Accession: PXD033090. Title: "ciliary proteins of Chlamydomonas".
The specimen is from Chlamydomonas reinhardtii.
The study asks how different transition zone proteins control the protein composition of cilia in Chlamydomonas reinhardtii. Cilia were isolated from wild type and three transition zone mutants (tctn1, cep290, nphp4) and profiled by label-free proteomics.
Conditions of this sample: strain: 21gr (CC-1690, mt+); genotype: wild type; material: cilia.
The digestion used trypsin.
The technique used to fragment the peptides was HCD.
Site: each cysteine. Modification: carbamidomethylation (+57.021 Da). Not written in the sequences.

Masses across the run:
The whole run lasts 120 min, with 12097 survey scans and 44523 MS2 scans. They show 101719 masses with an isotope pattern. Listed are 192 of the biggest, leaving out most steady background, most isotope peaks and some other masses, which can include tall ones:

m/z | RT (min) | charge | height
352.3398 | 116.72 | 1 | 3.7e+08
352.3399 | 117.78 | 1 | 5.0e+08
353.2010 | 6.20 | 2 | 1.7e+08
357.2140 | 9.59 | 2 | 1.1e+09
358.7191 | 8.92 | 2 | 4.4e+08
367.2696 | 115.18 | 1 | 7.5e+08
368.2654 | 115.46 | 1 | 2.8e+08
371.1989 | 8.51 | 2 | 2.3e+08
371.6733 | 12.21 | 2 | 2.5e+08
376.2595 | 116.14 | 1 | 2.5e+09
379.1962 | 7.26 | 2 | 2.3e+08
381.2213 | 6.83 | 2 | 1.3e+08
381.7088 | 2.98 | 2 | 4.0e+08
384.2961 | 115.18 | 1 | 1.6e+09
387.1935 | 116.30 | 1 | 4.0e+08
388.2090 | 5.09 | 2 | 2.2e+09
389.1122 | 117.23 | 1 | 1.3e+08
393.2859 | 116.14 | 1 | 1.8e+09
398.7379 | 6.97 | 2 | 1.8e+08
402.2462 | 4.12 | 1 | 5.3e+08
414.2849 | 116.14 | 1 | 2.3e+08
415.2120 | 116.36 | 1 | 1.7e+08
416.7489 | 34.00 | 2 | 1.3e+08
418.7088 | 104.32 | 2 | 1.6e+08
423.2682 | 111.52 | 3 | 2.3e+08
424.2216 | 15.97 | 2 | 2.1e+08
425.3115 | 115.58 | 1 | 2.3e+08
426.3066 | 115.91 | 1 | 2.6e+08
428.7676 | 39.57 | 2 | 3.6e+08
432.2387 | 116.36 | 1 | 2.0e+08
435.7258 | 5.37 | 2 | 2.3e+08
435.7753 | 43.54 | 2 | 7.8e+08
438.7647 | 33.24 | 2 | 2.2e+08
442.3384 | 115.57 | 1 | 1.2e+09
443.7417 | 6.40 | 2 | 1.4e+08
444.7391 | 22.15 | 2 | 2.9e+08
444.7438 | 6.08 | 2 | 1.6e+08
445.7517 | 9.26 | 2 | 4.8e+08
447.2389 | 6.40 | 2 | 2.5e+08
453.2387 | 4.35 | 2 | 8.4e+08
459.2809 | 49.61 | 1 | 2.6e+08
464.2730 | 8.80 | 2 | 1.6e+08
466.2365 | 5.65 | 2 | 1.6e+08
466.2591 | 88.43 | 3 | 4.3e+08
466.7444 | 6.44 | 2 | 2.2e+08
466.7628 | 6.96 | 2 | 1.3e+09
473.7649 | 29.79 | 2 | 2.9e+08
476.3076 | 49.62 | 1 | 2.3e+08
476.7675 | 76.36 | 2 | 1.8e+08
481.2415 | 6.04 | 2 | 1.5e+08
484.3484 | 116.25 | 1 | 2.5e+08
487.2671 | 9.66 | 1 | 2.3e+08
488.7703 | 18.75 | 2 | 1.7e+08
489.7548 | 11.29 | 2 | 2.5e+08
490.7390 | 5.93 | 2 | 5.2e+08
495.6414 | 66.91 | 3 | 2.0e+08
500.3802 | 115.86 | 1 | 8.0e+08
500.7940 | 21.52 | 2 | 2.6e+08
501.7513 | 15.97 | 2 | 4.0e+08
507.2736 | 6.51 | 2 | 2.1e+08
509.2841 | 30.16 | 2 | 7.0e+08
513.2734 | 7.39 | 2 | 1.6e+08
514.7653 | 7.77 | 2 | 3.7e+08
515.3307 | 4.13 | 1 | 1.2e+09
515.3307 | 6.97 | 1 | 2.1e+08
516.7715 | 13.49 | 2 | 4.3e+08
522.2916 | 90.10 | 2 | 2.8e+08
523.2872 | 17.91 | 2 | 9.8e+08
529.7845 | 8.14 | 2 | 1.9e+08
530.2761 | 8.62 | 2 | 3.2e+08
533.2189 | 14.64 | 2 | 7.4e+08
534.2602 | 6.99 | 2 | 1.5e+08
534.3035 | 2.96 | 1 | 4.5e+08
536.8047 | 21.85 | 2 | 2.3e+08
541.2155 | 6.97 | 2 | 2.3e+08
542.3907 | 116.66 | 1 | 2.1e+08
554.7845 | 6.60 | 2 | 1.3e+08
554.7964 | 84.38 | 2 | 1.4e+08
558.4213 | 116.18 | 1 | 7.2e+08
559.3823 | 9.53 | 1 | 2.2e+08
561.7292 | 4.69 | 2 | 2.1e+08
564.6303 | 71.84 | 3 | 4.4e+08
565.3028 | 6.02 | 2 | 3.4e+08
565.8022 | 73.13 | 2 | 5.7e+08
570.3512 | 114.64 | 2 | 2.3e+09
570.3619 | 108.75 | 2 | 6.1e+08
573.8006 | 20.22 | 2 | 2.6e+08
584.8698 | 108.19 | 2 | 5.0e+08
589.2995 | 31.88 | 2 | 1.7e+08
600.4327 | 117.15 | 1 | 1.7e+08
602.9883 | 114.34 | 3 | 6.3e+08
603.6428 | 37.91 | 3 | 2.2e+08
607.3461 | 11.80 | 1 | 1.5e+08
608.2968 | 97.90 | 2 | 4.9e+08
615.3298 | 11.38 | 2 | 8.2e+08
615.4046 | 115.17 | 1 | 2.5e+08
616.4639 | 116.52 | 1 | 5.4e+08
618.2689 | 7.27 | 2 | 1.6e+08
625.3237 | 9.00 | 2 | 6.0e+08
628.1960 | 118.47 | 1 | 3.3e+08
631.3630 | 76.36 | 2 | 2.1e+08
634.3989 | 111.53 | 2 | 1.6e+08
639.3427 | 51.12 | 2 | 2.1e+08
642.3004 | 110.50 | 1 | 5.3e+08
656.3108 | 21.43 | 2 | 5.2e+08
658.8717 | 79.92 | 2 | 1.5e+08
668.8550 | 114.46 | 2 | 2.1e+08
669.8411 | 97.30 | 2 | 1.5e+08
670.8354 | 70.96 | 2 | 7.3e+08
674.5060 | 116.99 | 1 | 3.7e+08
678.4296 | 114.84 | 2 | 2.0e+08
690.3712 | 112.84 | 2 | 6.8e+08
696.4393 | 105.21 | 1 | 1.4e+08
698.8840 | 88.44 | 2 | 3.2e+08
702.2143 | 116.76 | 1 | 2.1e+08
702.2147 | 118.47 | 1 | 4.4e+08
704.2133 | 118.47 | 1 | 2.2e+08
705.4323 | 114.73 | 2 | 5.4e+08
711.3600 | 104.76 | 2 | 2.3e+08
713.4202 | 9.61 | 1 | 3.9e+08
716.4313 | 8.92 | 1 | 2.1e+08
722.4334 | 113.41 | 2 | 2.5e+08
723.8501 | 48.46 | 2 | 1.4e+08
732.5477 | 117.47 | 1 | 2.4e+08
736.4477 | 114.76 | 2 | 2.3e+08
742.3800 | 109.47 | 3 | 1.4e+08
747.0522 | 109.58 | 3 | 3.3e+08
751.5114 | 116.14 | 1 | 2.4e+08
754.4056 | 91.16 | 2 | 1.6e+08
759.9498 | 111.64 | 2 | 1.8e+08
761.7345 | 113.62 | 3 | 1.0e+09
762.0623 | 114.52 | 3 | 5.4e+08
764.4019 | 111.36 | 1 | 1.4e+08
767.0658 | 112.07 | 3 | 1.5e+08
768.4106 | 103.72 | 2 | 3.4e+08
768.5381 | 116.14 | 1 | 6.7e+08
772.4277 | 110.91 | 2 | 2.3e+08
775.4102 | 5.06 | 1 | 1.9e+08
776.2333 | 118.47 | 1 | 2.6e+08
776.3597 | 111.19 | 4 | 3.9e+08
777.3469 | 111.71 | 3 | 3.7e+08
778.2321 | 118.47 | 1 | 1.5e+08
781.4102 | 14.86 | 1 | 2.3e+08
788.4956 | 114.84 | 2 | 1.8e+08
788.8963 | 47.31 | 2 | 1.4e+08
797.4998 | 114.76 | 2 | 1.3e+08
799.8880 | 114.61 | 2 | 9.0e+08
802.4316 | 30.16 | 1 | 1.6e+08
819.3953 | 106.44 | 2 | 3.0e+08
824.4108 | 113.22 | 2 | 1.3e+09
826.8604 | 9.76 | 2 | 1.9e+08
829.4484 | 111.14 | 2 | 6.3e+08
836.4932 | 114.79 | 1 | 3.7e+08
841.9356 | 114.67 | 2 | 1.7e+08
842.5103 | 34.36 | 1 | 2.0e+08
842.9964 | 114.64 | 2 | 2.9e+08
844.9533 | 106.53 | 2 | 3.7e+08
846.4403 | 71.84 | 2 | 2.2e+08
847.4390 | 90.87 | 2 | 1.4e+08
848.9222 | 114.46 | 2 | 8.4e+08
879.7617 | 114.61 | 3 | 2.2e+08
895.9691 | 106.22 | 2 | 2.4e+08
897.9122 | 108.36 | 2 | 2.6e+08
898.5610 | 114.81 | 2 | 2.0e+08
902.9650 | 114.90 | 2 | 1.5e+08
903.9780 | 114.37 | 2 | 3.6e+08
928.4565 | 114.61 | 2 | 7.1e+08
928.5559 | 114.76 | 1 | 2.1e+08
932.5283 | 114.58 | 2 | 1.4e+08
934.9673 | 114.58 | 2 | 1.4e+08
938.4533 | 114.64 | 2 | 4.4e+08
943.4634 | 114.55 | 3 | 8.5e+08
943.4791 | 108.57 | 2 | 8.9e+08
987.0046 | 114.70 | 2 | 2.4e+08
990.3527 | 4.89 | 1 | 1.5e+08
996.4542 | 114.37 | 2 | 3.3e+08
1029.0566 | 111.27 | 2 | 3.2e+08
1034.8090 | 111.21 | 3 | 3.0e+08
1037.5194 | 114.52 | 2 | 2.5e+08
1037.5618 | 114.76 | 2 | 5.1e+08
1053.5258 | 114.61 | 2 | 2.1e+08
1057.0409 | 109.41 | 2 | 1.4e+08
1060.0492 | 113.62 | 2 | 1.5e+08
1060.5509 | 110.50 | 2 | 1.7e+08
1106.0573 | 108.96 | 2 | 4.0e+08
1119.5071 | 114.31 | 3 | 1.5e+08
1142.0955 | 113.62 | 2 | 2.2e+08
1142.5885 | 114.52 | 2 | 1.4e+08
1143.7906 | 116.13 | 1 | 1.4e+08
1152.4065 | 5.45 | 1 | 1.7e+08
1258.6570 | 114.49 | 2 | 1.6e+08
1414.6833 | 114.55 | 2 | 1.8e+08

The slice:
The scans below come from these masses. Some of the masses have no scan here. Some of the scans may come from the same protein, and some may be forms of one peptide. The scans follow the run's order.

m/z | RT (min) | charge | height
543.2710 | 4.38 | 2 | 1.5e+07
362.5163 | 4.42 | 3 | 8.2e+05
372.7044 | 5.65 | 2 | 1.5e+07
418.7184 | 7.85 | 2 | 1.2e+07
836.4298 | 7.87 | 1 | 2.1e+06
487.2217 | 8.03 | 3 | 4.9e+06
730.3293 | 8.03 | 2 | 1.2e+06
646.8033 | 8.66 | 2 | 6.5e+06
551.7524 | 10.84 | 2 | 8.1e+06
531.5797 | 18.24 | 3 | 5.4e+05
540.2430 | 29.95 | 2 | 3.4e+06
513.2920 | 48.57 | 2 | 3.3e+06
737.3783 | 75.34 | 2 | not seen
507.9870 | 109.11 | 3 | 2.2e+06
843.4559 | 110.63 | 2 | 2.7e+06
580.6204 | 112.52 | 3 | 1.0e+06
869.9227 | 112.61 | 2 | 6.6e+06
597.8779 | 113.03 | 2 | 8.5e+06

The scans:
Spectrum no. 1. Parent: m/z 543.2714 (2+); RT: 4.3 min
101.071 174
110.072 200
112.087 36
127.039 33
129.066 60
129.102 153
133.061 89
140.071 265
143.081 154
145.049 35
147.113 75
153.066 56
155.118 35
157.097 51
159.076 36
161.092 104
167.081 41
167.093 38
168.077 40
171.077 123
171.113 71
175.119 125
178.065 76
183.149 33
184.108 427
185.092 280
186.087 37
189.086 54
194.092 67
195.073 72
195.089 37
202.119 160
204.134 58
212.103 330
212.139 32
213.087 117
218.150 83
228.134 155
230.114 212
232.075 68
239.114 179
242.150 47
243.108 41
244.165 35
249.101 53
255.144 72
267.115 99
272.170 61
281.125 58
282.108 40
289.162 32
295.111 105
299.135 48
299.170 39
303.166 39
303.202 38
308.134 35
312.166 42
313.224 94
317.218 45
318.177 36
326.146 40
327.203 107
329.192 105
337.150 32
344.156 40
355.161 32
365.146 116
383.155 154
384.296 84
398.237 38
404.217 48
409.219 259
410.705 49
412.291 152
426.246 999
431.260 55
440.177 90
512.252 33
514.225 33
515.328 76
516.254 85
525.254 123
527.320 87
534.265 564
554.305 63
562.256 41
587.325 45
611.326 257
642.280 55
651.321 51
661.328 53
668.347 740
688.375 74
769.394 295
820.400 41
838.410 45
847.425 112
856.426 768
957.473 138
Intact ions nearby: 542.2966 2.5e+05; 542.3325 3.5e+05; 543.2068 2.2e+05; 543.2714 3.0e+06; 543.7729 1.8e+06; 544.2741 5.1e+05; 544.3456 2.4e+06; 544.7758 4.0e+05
Hits:
* QTSTGGQPGPR | 99%
Interpreted peaks: 175.119 y1, 272.170 y2, 329.192 y3, 426.246 y4, 554.305 y5, 611.326 y6, 668.347 y7, 769.394 y8, 856.426 y9, 957.473 y10, 230.114 b2, 255.144 y2-17, 312.166 y3-17, 409.219 y4-17, 651.321 y7-17, 838.410 y9-18, 212.103 b2-18, 213.087 b2-17, 299.135 b3-18, 514.225 b6-18, 642.280 b7-18, 101.071 a1, 202.119 a2, 534.265 precursor-18^2+, 159.076 int. TG, 161.092 int. TS-28, 171.077 int. TS-18, 186.087 int. GQ, 189.086 int. TS, 243.108 int. GGQ, 344.156 int. TGGQ, 112.087 imm R-17

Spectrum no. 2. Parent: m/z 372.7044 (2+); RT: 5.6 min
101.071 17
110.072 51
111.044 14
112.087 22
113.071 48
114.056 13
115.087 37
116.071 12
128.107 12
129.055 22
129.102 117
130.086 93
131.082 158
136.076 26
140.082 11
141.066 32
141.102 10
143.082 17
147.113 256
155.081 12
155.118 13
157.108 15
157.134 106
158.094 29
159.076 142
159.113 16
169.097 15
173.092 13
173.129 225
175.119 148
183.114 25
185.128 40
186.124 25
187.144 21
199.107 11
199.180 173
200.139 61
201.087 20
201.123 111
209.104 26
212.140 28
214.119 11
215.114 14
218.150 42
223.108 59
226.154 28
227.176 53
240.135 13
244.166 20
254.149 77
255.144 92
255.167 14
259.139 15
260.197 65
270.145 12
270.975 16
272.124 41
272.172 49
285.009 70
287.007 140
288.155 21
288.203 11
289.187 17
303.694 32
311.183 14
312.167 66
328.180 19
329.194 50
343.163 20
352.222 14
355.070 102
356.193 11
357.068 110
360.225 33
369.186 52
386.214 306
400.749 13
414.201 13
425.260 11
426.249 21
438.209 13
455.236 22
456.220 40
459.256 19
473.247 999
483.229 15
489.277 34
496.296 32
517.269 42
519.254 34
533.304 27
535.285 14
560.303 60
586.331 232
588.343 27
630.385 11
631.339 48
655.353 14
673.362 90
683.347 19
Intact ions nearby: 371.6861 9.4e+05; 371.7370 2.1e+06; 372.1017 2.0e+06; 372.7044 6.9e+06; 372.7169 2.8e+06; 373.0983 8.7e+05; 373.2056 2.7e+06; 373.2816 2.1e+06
Hits:
* ASISGGPR | 99%
Interpreted peaks: 175.119 y1, 272.172 y2, 329.194 y3, 386.214 y4, 473.247 y5, 586.331 y6, 673.362 y7, 159.076 b2, 157.108 y1-18, 158.094 y1-17, 255.144 y2-17, 311.183 y3-18, 312.167 y3-17, 369.186 y4-17, 455.236 y5-18, 456.220 y5-17, 655.353 y7-18, 328.180 y7-18^2+, 141.066 b2-18, 254.149 b3-18, 131.082 a2, 244.166 a3, 155.081 int. GP, 173.129 int. SI-28, 183.114 int. SI-18, 201.123 int. SI, 270.145 int. SIS-18, 288.155 int. SIS, 112.087 imm R-17

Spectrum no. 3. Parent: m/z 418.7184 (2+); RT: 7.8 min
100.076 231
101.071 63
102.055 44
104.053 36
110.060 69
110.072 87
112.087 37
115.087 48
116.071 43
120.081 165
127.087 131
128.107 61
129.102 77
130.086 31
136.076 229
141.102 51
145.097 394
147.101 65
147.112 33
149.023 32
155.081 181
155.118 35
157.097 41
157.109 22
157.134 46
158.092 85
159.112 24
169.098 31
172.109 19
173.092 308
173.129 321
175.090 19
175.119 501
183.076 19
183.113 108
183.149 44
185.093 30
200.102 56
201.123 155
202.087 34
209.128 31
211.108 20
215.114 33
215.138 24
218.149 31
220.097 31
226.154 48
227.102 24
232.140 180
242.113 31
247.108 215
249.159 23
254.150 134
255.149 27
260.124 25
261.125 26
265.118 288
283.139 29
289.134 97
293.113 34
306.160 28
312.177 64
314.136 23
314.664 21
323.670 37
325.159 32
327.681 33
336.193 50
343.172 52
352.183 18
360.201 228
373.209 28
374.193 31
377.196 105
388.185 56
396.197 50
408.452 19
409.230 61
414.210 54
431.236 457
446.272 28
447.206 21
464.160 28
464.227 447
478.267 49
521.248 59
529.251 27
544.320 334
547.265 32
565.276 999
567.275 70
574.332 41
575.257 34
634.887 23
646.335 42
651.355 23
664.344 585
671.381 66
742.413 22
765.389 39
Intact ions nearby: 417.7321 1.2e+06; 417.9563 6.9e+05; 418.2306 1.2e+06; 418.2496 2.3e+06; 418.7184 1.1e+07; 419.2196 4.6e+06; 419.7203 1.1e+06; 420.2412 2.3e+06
Hits:
* ATVTSAMR | 99%
Interpreted peaks: 175.119 y1, 306.160 y2, 377.196 y3, 464.227 y4, 565.276 y5, 283.139 y5^2+, 664.344 y6, 765.389 y7, 173.092 b2, 373.209 b4, 157.109 y1-18, 158.092 y1-17, 289.134 y2-17, 447.206 y4-17, 547.265 y5-18, 646.335 y6-18, 323.670 y6-18^2+, 374.193 y7-18^2+, 155.081 b2-18, 254.150 b3-18, 145.097 a2, 173.129 int. TV-28, 183.113 int. TV-18, 201.123 int. TV, 242.113 int. TSA-18, 260.124 int. TSA, 104.053 imm M, 112.087 imm R-17

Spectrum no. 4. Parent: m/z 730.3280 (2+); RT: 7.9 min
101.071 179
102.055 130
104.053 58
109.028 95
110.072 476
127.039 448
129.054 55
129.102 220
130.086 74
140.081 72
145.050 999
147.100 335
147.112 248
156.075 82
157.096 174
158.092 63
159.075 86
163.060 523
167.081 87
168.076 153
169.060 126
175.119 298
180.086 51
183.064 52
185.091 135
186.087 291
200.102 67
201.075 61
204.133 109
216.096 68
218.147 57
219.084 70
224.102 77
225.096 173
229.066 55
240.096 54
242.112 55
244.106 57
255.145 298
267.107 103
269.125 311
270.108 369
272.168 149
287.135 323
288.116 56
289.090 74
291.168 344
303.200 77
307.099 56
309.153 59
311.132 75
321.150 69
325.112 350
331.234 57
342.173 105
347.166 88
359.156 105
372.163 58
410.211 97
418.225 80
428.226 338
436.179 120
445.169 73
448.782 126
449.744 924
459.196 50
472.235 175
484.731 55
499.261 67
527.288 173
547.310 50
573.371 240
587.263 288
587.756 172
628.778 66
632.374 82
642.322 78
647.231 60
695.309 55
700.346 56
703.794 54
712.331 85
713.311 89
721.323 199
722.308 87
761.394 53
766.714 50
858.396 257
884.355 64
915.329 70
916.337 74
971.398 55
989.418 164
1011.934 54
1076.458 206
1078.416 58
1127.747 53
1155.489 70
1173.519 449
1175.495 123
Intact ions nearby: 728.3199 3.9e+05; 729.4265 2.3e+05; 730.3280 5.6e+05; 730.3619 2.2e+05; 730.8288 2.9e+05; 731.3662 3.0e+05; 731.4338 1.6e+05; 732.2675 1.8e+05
Hits:
* QGTPSMESDVHSGK | 99%
Interpreted peaks: 147.112 y1, 204.133 y2, 291.168 y3, 428.226 y4, 527.288 y5, 642.322 y6, 858.396 y8, 989.418 y9, 1076.458 y10, 1173.519 y11, 587.263 y11^2+, 186.087 b2, 287.135 b3, 129.102 y1-18, 130.086 y1-17, 410.211 y4-18, 712.331 y7-17, 1155.489 y11-18, 628.778 y12-18^2+, 168.076 b2-18, 169.060 b2-17, 269.125 b3-18, 270.108 b3-17, 916.337 b9-17, 101.071 a1, 158.092 a2, 721.323 precursor-18^2+, 647.231 int. PSMESD, 102.055 imm E, 104.053 imm M, 110.072 imm H

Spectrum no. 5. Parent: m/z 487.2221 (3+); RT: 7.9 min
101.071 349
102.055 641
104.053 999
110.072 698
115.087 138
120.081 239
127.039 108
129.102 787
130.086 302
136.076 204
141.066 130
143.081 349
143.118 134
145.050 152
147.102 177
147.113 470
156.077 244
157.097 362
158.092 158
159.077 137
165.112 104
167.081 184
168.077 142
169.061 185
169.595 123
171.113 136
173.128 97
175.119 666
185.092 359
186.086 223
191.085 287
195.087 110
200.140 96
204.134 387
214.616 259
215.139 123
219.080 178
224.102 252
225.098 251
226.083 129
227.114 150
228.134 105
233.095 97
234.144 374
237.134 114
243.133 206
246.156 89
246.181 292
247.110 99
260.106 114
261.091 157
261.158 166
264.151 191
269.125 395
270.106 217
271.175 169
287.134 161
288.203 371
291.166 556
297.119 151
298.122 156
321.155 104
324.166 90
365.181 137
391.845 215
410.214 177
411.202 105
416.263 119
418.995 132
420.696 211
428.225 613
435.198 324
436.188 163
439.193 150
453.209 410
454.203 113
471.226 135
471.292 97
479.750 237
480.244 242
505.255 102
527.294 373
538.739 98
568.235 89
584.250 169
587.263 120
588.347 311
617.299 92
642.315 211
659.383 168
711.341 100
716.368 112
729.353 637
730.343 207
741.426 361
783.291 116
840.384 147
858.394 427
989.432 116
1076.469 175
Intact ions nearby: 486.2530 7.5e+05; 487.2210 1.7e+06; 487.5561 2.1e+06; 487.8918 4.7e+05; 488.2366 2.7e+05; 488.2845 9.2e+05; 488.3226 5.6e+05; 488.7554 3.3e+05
The same neutral mass as scan 4, at another charge and at about the same time. The peaks in common include scan 4's y3, y4, y5, y6, y8, y9, y10 and y11^2+.
Hits:
* QGTPSMESDVHSGK | 99%
Interpreted peaks: 147.113 y1, 204.134 y2, 291.166 y3, 428.225 y4, 214.616 y4^2+, 527.294 y5, 264.151 y5^2+, 642.315 y6, 729.353 y7, 365.181 y7^2+, 858.394 y8, 989.432 y9, 1076.469 y10, 538.739 y10^2+, 587.263 y11^2+, 391.845 y11^3+, 186.086 b2, 287.134 b3, 129.102 y1-18, 130.086 y1-17, 410.214 y4-18, 411.202 y4-17, 711.341 y7-18, 840.384 y8-18, 420.696 y8-18^2+, 168.077 b2-18, 169.061 b2-17, 269.125 b3-18, 270.106 b3-17, 453.209 b5-18, 584.250 b6-18, 101.071 a1, 158.092 a2, 141.066 int. GT-18, 157.097 int. PS-28, 159.077 int. GT, 167.081 int. PS-18, 185.092 int. PS, 191.085 int. SM-28, 219.080 int. SM, 225.098 int. HS, 233.095 int. ME-28, 237.134 int. VH, 261.091 int. ME, 324.166 int. VHS, 439.193 int. SDVH, 102.055 imm E, 104.053 imm M, 110.072 imm H

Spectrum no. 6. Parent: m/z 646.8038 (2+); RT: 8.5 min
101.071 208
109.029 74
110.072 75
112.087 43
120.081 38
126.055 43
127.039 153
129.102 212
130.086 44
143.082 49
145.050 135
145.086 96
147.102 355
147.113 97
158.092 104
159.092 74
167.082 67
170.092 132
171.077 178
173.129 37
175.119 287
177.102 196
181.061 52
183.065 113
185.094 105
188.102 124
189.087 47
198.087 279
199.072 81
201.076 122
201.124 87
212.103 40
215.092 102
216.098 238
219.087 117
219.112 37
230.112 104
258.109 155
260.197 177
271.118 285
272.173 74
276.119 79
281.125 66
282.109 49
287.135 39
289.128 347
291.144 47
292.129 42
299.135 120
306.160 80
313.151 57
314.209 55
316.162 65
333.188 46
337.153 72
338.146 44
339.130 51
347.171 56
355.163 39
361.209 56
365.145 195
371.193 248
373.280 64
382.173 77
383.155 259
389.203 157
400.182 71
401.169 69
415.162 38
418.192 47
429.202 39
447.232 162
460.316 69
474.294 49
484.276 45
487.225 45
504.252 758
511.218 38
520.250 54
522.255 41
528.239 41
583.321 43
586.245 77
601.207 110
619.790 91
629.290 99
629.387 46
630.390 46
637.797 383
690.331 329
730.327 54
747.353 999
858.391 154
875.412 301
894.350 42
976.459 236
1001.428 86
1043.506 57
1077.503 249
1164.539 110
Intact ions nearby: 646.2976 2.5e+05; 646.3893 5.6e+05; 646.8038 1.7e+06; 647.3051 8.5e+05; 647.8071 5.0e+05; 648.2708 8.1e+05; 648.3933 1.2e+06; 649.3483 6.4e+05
Hits:
* QSTTQGWGGGGTR | 99%
Interpreted peaks: 175.119 y1, 333.188 y3, 447.232 y5, 504.252 y6, 690.331 y7, 747.353 y8, 875.412 y9, 976.459 y10, 1077.503 y11, 1164.539 y12, 216.098 b2, 418.192 b4, 158.092 y1-17, 316.162 y3-17, 487.225 y6-17, 337.153 y7-17^2+, 730.327 y8-17, 858.391 y9-17, 429.202 y9-18^2+, 198.087 b2-18, 199.072 b2-17, 299.135 b3-18, 400.182 b4-18, 401.169 b4-17, 528.239 b5-18, 586.245 b6-17, 101.071 a1, 188.102 a2, 637.797 precursor-18^2+, 171.077 int. ST-18, 189.087 int. ST, 212.103 int. TQ-18, 230.112 int. TQ, 287.135 int. TQG, 112.087 imm R-17, 159.092 imm W

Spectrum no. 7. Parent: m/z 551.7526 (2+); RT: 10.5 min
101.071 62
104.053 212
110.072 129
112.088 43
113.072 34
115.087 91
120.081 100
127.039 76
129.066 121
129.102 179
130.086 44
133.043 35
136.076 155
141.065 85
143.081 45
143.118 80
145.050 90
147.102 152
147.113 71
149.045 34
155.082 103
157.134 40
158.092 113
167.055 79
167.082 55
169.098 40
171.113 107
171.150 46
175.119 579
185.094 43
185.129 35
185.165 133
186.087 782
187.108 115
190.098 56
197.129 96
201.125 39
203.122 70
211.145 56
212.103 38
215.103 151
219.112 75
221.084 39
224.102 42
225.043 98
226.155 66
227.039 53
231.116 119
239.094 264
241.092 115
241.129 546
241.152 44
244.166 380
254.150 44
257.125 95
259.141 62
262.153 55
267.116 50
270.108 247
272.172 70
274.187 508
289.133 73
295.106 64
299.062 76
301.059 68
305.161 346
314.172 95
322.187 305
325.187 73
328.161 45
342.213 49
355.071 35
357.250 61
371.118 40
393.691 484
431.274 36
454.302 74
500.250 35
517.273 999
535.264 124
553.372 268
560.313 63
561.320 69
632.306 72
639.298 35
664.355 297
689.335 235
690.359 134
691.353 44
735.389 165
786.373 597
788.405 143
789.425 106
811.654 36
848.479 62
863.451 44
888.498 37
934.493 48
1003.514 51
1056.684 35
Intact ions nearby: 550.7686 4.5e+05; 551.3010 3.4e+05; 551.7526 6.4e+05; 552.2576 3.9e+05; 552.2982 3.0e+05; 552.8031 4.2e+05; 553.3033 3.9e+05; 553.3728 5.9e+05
Hits:
* AGGMPGDPTSGR | 99%
Interpreted peaks: 175.119 y1, 517.273 y5, 632.306 y6, 786.373 y8, 393.691 y8^2+, 129.066 b2, 186.087 b3, 500.250 y5-17, 101.071 a2, 158.092 a3, 270.108 int. PGD, 104.053 imm M, 112.088 imm R-17

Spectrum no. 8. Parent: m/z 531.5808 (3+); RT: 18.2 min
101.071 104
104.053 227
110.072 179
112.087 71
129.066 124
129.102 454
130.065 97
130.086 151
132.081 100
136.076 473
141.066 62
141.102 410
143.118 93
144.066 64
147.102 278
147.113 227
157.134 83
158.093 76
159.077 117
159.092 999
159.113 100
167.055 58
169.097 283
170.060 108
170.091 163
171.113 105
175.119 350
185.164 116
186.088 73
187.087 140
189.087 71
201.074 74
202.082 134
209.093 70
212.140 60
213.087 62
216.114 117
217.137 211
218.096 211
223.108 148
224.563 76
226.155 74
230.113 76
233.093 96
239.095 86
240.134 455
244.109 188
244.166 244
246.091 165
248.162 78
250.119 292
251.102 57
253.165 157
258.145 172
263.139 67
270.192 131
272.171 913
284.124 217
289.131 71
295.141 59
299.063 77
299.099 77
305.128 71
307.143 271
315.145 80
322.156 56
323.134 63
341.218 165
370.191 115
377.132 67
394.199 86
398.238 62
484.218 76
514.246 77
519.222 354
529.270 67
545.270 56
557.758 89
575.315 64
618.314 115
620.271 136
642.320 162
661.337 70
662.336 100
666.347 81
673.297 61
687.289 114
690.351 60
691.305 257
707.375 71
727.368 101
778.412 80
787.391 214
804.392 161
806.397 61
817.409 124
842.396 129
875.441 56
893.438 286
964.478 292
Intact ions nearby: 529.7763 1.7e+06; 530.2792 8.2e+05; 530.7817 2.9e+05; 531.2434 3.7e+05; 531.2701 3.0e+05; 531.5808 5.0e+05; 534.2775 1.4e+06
Hits:
* AGWYSNADSGTHTPK isolated at M+1 | 85%
Interpreted peaks: 147.113 y1, 244.166 y2, 727.368 y7, 842.396 y8, 514.246 y10^2+, 557.758 y11^2+, 129.066 b2, 315.145 b3, 129.102 y1-18, 130.086 y1-17, 226.155 y2-18, 101.071 a2, 110.072 imm H, 136.076 imm Y, 159.092 imm W

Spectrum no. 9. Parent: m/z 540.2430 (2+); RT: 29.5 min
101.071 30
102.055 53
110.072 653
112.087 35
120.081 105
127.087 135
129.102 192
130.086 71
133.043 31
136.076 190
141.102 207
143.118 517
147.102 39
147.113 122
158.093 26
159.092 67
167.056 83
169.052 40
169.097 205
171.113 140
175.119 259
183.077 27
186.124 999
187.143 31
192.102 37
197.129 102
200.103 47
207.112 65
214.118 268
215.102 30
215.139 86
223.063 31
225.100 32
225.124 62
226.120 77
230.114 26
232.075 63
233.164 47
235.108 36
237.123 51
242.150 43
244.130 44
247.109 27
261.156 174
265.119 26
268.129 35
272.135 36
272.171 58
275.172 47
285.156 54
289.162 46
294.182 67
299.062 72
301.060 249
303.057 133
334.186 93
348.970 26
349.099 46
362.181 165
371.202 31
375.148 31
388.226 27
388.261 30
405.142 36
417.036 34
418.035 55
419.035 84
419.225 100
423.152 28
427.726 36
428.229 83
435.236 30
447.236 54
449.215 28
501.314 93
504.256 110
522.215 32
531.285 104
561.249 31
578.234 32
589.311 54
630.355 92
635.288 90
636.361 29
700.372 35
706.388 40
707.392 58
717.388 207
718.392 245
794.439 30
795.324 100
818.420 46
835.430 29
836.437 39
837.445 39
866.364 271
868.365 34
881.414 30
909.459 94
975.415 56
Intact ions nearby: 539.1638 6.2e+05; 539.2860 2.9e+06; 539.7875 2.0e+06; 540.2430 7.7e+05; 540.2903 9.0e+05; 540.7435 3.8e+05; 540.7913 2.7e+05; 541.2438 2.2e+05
Hits:
* NVACMGWNK | 99%
Interpreted peaks: 147.113 y1, 261.156 y2, 447.236 y3, 504.256 y4, 795.324 y6, 866.364 y7, 214.118 b2, 285.156 b3, 129.102 y1-18, 130.086 y1-17, 244.130 y2-17, 268.129 b3-17, 186.124 a2, 349.099 int. CMG, 375.148 int. MGW, 133.043 imm C(cam), 159.092 imm W

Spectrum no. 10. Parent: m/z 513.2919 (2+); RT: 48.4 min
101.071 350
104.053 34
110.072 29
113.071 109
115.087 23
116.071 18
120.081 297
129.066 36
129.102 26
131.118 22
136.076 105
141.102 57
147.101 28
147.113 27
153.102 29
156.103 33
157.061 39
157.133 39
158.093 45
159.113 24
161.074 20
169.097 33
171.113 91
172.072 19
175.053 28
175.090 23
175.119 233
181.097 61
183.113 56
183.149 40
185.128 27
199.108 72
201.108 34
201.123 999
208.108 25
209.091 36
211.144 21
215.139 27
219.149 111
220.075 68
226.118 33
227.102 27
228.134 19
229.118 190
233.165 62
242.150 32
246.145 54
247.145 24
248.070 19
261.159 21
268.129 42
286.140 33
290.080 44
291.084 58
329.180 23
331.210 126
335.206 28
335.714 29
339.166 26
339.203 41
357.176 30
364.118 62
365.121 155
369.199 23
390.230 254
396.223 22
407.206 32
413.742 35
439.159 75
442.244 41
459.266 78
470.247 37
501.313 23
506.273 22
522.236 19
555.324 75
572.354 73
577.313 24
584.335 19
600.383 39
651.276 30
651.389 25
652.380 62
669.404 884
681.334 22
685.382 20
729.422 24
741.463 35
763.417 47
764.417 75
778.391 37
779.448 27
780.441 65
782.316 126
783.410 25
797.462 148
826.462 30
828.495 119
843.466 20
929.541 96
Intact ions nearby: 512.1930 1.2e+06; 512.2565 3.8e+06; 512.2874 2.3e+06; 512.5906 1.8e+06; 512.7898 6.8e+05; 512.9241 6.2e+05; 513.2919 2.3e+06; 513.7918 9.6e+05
Hits:
* DIQPLQGVR | 99%
Interpreted peaks: 175.119 y1, 331.210 y3, 459.266 y4, 572.354 y5, 669.404 y6, 335.206 y6^2+, 797.462 y7, 229.118 b2, 357.176 b3, 158.093 y1-17, 442.244 y4-17, 555.324 y5-17, 652.380 y6-17, 780.441 y7-17, 339.166 b3-18, 201.123 a2, 329.180 a3, 183.149 int. PL-28, 211.144 int. PL, 226.118 int. QP, 242.150 int. IQ, 339.203 int. IQP, 396.223 int. PLQG, 101.071 imm Q

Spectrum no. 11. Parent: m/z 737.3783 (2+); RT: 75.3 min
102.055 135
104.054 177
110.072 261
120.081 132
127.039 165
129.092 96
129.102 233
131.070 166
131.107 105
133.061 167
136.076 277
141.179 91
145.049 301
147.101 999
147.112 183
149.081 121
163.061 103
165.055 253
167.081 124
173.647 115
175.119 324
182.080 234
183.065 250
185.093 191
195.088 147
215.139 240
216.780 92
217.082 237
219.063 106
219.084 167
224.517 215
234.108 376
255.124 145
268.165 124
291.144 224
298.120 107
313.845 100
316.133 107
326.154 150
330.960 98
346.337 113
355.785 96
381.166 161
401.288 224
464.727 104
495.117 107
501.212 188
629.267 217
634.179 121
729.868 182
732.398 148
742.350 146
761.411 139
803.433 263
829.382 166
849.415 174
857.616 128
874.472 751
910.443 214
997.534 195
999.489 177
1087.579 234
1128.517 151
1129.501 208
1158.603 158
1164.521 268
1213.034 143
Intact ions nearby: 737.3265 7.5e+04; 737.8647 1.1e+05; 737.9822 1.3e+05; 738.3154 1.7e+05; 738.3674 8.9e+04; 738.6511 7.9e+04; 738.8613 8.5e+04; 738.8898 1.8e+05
Hits:
* PSMANVAAATGQLSR | 99%
Interpreted peaks: 175.119 y1, 732.398 y7, 803.433 y8, 874.472 y9, 1087.579 y11, 1158.603 y12, 185.093 b2, 316.133 b3, 501.212 b5, 742.350 b8, 167.081 b2-18, 298.120 b3-18, 104.054 imm M

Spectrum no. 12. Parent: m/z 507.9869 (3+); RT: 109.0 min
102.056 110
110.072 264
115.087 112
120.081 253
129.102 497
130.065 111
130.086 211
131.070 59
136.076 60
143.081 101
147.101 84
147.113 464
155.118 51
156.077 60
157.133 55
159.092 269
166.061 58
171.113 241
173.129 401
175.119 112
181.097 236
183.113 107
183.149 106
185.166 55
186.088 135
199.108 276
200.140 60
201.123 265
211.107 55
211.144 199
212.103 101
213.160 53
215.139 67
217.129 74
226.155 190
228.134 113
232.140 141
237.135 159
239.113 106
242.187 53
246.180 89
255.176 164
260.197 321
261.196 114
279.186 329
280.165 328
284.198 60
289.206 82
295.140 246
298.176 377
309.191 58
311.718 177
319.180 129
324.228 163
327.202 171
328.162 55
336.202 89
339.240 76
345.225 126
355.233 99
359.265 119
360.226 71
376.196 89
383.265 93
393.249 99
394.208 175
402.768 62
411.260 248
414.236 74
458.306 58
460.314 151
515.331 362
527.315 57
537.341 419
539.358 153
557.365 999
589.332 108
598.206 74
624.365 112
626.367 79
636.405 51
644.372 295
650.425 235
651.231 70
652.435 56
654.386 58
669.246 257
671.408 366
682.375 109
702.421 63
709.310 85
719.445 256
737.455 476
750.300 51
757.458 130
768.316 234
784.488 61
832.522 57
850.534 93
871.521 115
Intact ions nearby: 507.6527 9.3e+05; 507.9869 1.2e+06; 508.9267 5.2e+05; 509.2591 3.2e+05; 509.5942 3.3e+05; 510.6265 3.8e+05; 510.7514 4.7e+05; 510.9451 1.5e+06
Hits:
* TPKPLLSLNPTVLK isolated at M+1 | 99%
Interpreted peaks: 147.113 y1, 260.197 y2, 359.265 y3, 460.314 y4, 557.365 y5, 279.186 y5^2+, 671.408 y6, 784.488 y7, 871.521 y8, 199.108 b2, 327.202 b3, 537.341 b5, 650.425 b6, 737.455 b7, 850.534 b8, 129.102 y1-18, 130.086 y1-17, 242.187 y2-18, 539.358 y5-18, 654.386 y6-17, 181.097 b2-18, 309.191 b3-18, 719.445 b7-18, 360.226 b7-18^2+, 832.522 b8-18, 171.113 a2, 280.165 int. PTV-18, 298.176 int. PTV, 324.228 int. PLL, 339.240 int. KPL, 411.260 int. PLLS, 636.405 int. PKPLLS

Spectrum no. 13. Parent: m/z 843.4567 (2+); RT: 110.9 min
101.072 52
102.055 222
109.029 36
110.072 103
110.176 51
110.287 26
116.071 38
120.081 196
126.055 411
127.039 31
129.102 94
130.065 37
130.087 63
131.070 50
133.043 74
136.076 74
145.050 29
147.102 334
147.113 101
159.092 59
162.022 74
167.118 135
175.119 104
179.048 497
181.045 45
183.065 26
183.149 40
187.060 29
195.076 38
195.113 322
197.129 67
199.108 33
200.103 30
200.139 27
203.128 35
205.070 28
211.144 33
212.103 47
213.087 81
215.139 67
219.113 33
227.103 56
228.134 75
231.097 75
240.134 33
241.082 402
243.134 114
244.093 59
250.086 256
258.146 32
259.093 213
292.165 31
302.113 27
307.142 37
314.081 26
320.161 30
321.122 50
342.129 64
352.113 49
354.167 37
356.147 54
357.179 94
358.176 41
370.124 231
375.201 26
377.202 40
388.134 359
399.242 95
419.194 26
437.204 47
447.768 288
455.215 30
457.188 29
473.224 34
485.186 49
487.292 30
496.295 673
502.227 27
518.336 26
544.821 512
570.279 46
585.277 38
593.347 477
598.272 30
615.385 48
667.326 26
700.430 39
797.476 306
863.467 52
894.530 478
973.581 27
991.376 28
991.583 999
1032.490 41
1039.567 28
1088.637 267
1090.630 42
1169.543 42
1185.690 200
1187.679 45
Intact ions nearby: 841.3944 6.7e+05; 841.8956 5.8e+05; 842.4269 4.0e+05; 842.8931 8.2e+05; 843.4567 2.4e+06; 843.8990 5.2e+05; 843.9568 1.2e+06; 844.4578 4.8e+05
Hits:
* EEELPPPPPPLLTEK | 99%
Interpreted peaks: 147.113 y1, 377.202 y3, 700.430 y6, 797.476 y7, 399.242 y7^2+, 894.530 y8, 447.768 y8^2+, 991.583 y9, 496.295 y9^2+, 1088.637 y10, 544.821 y10^2+, 1185.690 y11, 593.347 y11^2+, 259.093 b2, 388.134 b3, 598.272 b5, 129.102 y1-18, 130.087 y1-17, 258.146 y2-18, 973.581 y9-18, 487.292 y9-18^2+, 241.082 b2-18, 370.124 b3-18, 102.055 a1, 231.097 a2, 570.279 a5, 167.118 int. PP-28, 183.149 int. LP-28, 195.113 int. PP, 197.129 int. LT-18, 211.144 int. LP, 215.139 int. LT, 243.134 int. EL, 292.165 int. PPP, 518.336 int. PPPLL, 615.385 int. PPPPLL

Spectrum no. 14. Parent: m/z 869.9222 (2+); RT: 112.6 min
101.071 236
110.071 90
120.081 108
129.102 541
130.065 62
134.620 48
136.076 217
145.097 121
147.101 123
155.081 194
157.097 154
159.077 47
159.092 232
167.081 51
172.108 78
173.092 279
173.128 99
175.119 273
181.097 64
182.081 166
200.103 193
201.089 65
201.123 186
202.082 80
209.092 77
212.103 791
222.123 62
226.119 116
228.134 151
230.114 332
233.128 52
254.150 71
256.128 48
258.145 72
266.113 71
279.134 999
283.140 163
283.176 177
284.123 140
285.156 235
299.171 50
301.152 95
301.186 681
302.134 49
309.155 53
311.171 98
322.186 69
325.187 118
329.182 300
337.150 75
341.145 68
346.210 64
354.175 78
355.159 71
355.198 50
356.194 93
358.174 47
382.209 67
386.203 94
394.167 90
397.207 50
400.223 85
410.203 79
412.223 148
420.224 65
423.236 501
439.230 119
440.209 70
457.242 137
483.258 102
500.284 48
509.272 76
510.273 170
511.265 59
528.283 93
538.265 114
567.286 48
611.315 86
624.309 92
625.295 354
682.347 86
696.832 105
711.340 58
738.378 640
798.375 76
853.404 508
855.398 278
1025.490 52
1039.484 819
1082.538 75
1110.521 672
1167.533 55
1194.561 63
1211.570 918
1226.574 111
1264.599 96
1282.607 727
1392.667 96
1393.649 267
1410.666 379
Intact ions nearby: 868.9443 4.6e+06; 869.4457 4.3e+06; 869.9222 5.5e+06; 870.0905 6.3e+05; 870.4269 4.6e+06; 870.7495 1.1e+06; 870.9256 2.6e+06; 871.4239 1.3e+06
Hits:
* ATGVQATAWDISDTFR | 99%
Interpreted peaks: 175.119 y1, 322.186 y2, 423.236 y3, 538.265 y4, 625.295 y5, 738.378 y6, 853.404 y7, 1039.484 y8, 1110.521 y9, 1211.570 y10, 1282.607 y11, 1410.666 y12, 173.092 b2, 230.114 b3, 329.182 b4, 457.242 b5, 528.283 b6, 1264.599 y11-18, 1392.667 y12-18, 1393.649 y12-17, 696.832 y12-18^2+, 155.081 b2-18, 212.103 b3-18, 311.171 b4-18, 439.230 b5-18, 440.209 b5-17, 510.273 b6-18, 611.315 b7-18, 682.347 b8-18, 145.097 a2, 301.186 a4, 500.284 a6, 129.102 int. GV-28, 157.097 int. GV, 159.077 int. TG, 172.108 int. QA-28, 173.128 int. IS-28, 200.103 int. QA, 201.123 int. IS, 228.134 int. VQ, 258.145 int. TGV, 283.140 int. QAT-18, 285.156 int. GVQ, 299.171 int. VQA, 301.152 int. QAT, 356.194 int. GVQA, 386.203 int. TGVQ, 101.071 imm Q, 120.081 imm F, 159.092 imm W

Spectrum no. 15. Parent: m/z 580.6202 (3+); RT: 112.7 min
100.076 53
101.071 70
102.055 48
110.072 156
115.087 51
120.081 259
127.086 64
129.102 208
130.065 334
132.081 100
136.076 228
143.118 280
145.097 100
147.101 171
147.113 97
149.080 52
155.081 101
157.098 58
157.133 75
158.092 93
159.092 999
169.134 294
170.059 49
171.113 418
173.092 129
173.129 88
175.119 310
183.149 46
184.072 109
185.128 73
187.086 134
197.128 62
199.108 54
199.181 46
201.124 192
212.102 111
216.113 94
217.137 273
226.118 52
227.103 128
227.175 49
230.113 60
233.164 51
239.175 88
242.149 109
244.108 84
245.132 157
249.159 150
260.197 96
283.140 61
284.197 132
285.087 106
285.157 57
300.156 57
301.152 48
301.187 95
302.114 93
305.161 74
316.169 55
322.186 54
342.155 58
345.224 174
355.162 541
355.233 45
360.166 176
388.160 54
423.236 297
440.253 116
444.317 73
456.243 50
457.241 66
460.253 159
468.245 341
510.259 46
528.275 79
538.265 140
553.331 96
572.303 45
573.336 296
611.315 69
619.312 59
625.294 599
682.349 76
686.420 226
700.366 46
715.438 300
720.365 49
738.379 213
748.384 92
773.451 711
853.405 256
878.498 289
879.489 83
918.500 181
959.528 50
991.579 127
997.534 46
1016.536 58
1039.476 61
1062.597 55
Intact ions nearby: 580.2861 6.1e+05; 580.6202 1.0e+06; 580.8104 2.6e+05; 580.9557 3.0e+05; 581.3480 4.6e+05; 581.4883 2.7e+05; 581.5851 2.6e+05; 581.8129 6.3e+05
Hits:
* ATGVQATAWDISDTFR isolated at M+1 | 99%
Interpreted peaks: 175.119 y1, 322.186 y2, 423.236 y3, 538.265 y4, 625.294 y5, 738.379 y6, 853.405 y7, 1039.476 y8, 173.092 b2, 230.113 b3, 457.241 b5, 528.275 b6, 700.366 b8, 158.092 y1-17, 305.161 y2-17, 720.365 y6-18, 155.081 b2-18, 212.102 b3-18, 611.315 b7-18, 682.349 b8-18, 145.097 a2, 283.140 int. QAT-18, 285.157 int. GVQ, 301.152 int. QAT, 101.071 imm Q, 120.081 imm F, 159.092 imm W

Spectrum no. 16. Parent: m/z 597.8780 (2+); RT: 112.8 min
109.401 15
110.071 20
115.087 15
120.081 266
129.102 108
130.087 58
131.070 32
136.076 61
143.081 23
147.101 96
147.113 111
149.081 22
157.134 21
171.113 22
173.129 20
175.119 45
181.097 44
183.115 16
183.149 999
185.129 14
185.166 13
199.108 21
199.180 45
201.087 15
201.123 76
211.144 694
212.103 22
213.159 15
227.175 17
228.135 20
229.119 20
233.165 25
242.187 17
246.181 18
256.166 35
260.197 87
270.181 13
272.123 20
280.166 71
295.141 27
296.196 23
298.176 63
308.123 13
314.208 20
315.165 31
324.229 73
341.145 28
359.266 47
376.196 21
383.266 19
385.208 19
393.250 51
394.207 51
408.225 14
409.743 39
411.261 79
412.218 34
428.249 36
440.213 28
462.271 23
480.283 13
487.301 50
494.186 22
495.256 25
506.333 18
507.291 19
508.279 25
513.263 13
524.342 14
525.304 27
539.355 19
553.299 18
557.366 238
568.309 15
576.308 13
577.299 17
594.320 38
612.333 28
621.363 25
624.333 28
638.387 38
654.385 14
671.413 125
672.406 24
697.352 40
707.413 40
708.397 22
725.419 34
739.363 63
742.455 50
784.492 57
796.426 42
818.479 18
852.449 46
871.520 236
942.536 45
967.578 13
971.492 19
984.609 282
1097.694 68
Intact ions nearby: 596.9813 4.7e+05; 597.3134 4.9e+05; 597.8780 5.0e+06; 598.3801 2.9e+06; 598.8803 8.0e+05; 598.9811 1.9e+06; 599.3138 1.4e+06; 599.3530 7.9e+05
Hits:
* PLLSLNPTVLK | 99%
Interpreted peaks: 147.113 y1, 260.197 y2, 359.266 y3, 557.366 y5, 671.413 y6, 784.492 y7, 871.520 y8, 984.609 y9, 1097.694 y10, 211.144 b2, 324.229 b3, 411.261 b4, 524.342 b5, 638.387 b6, 129.102 y1-18, 130.087 y1-17, 242.187 y2-18, 539.355 y5-18, 270.181 y5-18^2+, 654.385 y6-17, 967.578 y9-17, 393.250 b4-18, 506.333 b5-18, 621.363 b6-17, 818.479 b8-18, 183.149 a2, 383.266 a4, 171.113 int. PT-28, 173.129 int. LS-28, 181.097 int. PT-18, 183.115 int. LS-18, 185.166 int. VL-28, 199.108 int. PT, 199.180 int. LL-28, 201.123 int. LS, 212.103 int. NP, 213.159 int. VL, 227.175 int. LL, 228.135 int. LN, 280.166 int. PTV-18, 296.196 int. LLS-18, 298.176 int. PTV, 314.208 int. LLS, 315.165 int. SLN, 412.218 int. SLNP, 428.249 int. LSLN

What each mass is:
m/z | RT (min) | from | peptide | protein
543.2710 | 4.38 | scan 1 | QTSTGGQPGPR | BOP5
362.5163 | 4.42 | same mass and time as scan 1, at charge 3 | QTSTGGQPGPR | BOP5
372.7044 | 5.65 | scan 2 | ASISGGPR | BOP5
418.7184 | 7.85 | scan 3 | ATVTSAMR | BOP5
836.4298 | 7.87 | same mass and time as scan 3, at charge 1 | ATVTSAMR | BOP5
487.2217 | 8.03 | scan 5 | QGTPSMESDVHSGK | BOP5
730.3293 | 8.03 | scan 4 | QGTPSMESDVHSGK | BOP5
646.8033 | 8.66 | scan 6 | QSTTQGWGGGGTR | BOP5
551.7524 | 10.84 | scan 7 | AGGMPGDPTSGR | BOP5
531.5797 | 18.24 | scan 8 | AGWYSNADSGTHTPK isolated at M+1 | BOP5
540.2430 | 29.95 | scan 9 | NVACMGWNK | BOP5
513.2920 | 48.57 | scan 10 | DIQPLQGVR | BOP5
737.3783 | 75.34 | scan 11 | PSMANVAAATGQLSR | BOP5
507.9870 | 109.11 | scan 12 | TPKPLLSLNPTVLK isolated at M+1 | BOP5
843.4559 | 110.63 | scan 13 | EEELPPPPPPLLTEK | BOP5
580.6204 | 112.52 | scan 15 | ATGVQATAWDISDTFR isolated at M+1 | BOP5
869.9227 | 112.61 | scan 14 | ATGVQATAWDISDTFR | BOP5
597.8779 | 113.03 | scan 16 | PLLSLNPTVLK | BOP5

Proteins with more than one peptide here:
- Scans 1, 2, 3, 4, 5, 6, 7, 8, 9, 10, 11, 12, 13, 14, 15 and 16: 14 peptides of Dynein axonemal intermediate chain 4 (BOP5, Q5XPS1). These scans cover residues 24-55, 87-100, 129-143, 186-200, 282-297, 338-349, 447-463, 514-528, 619-627 and 766-779 of its 1057 residues.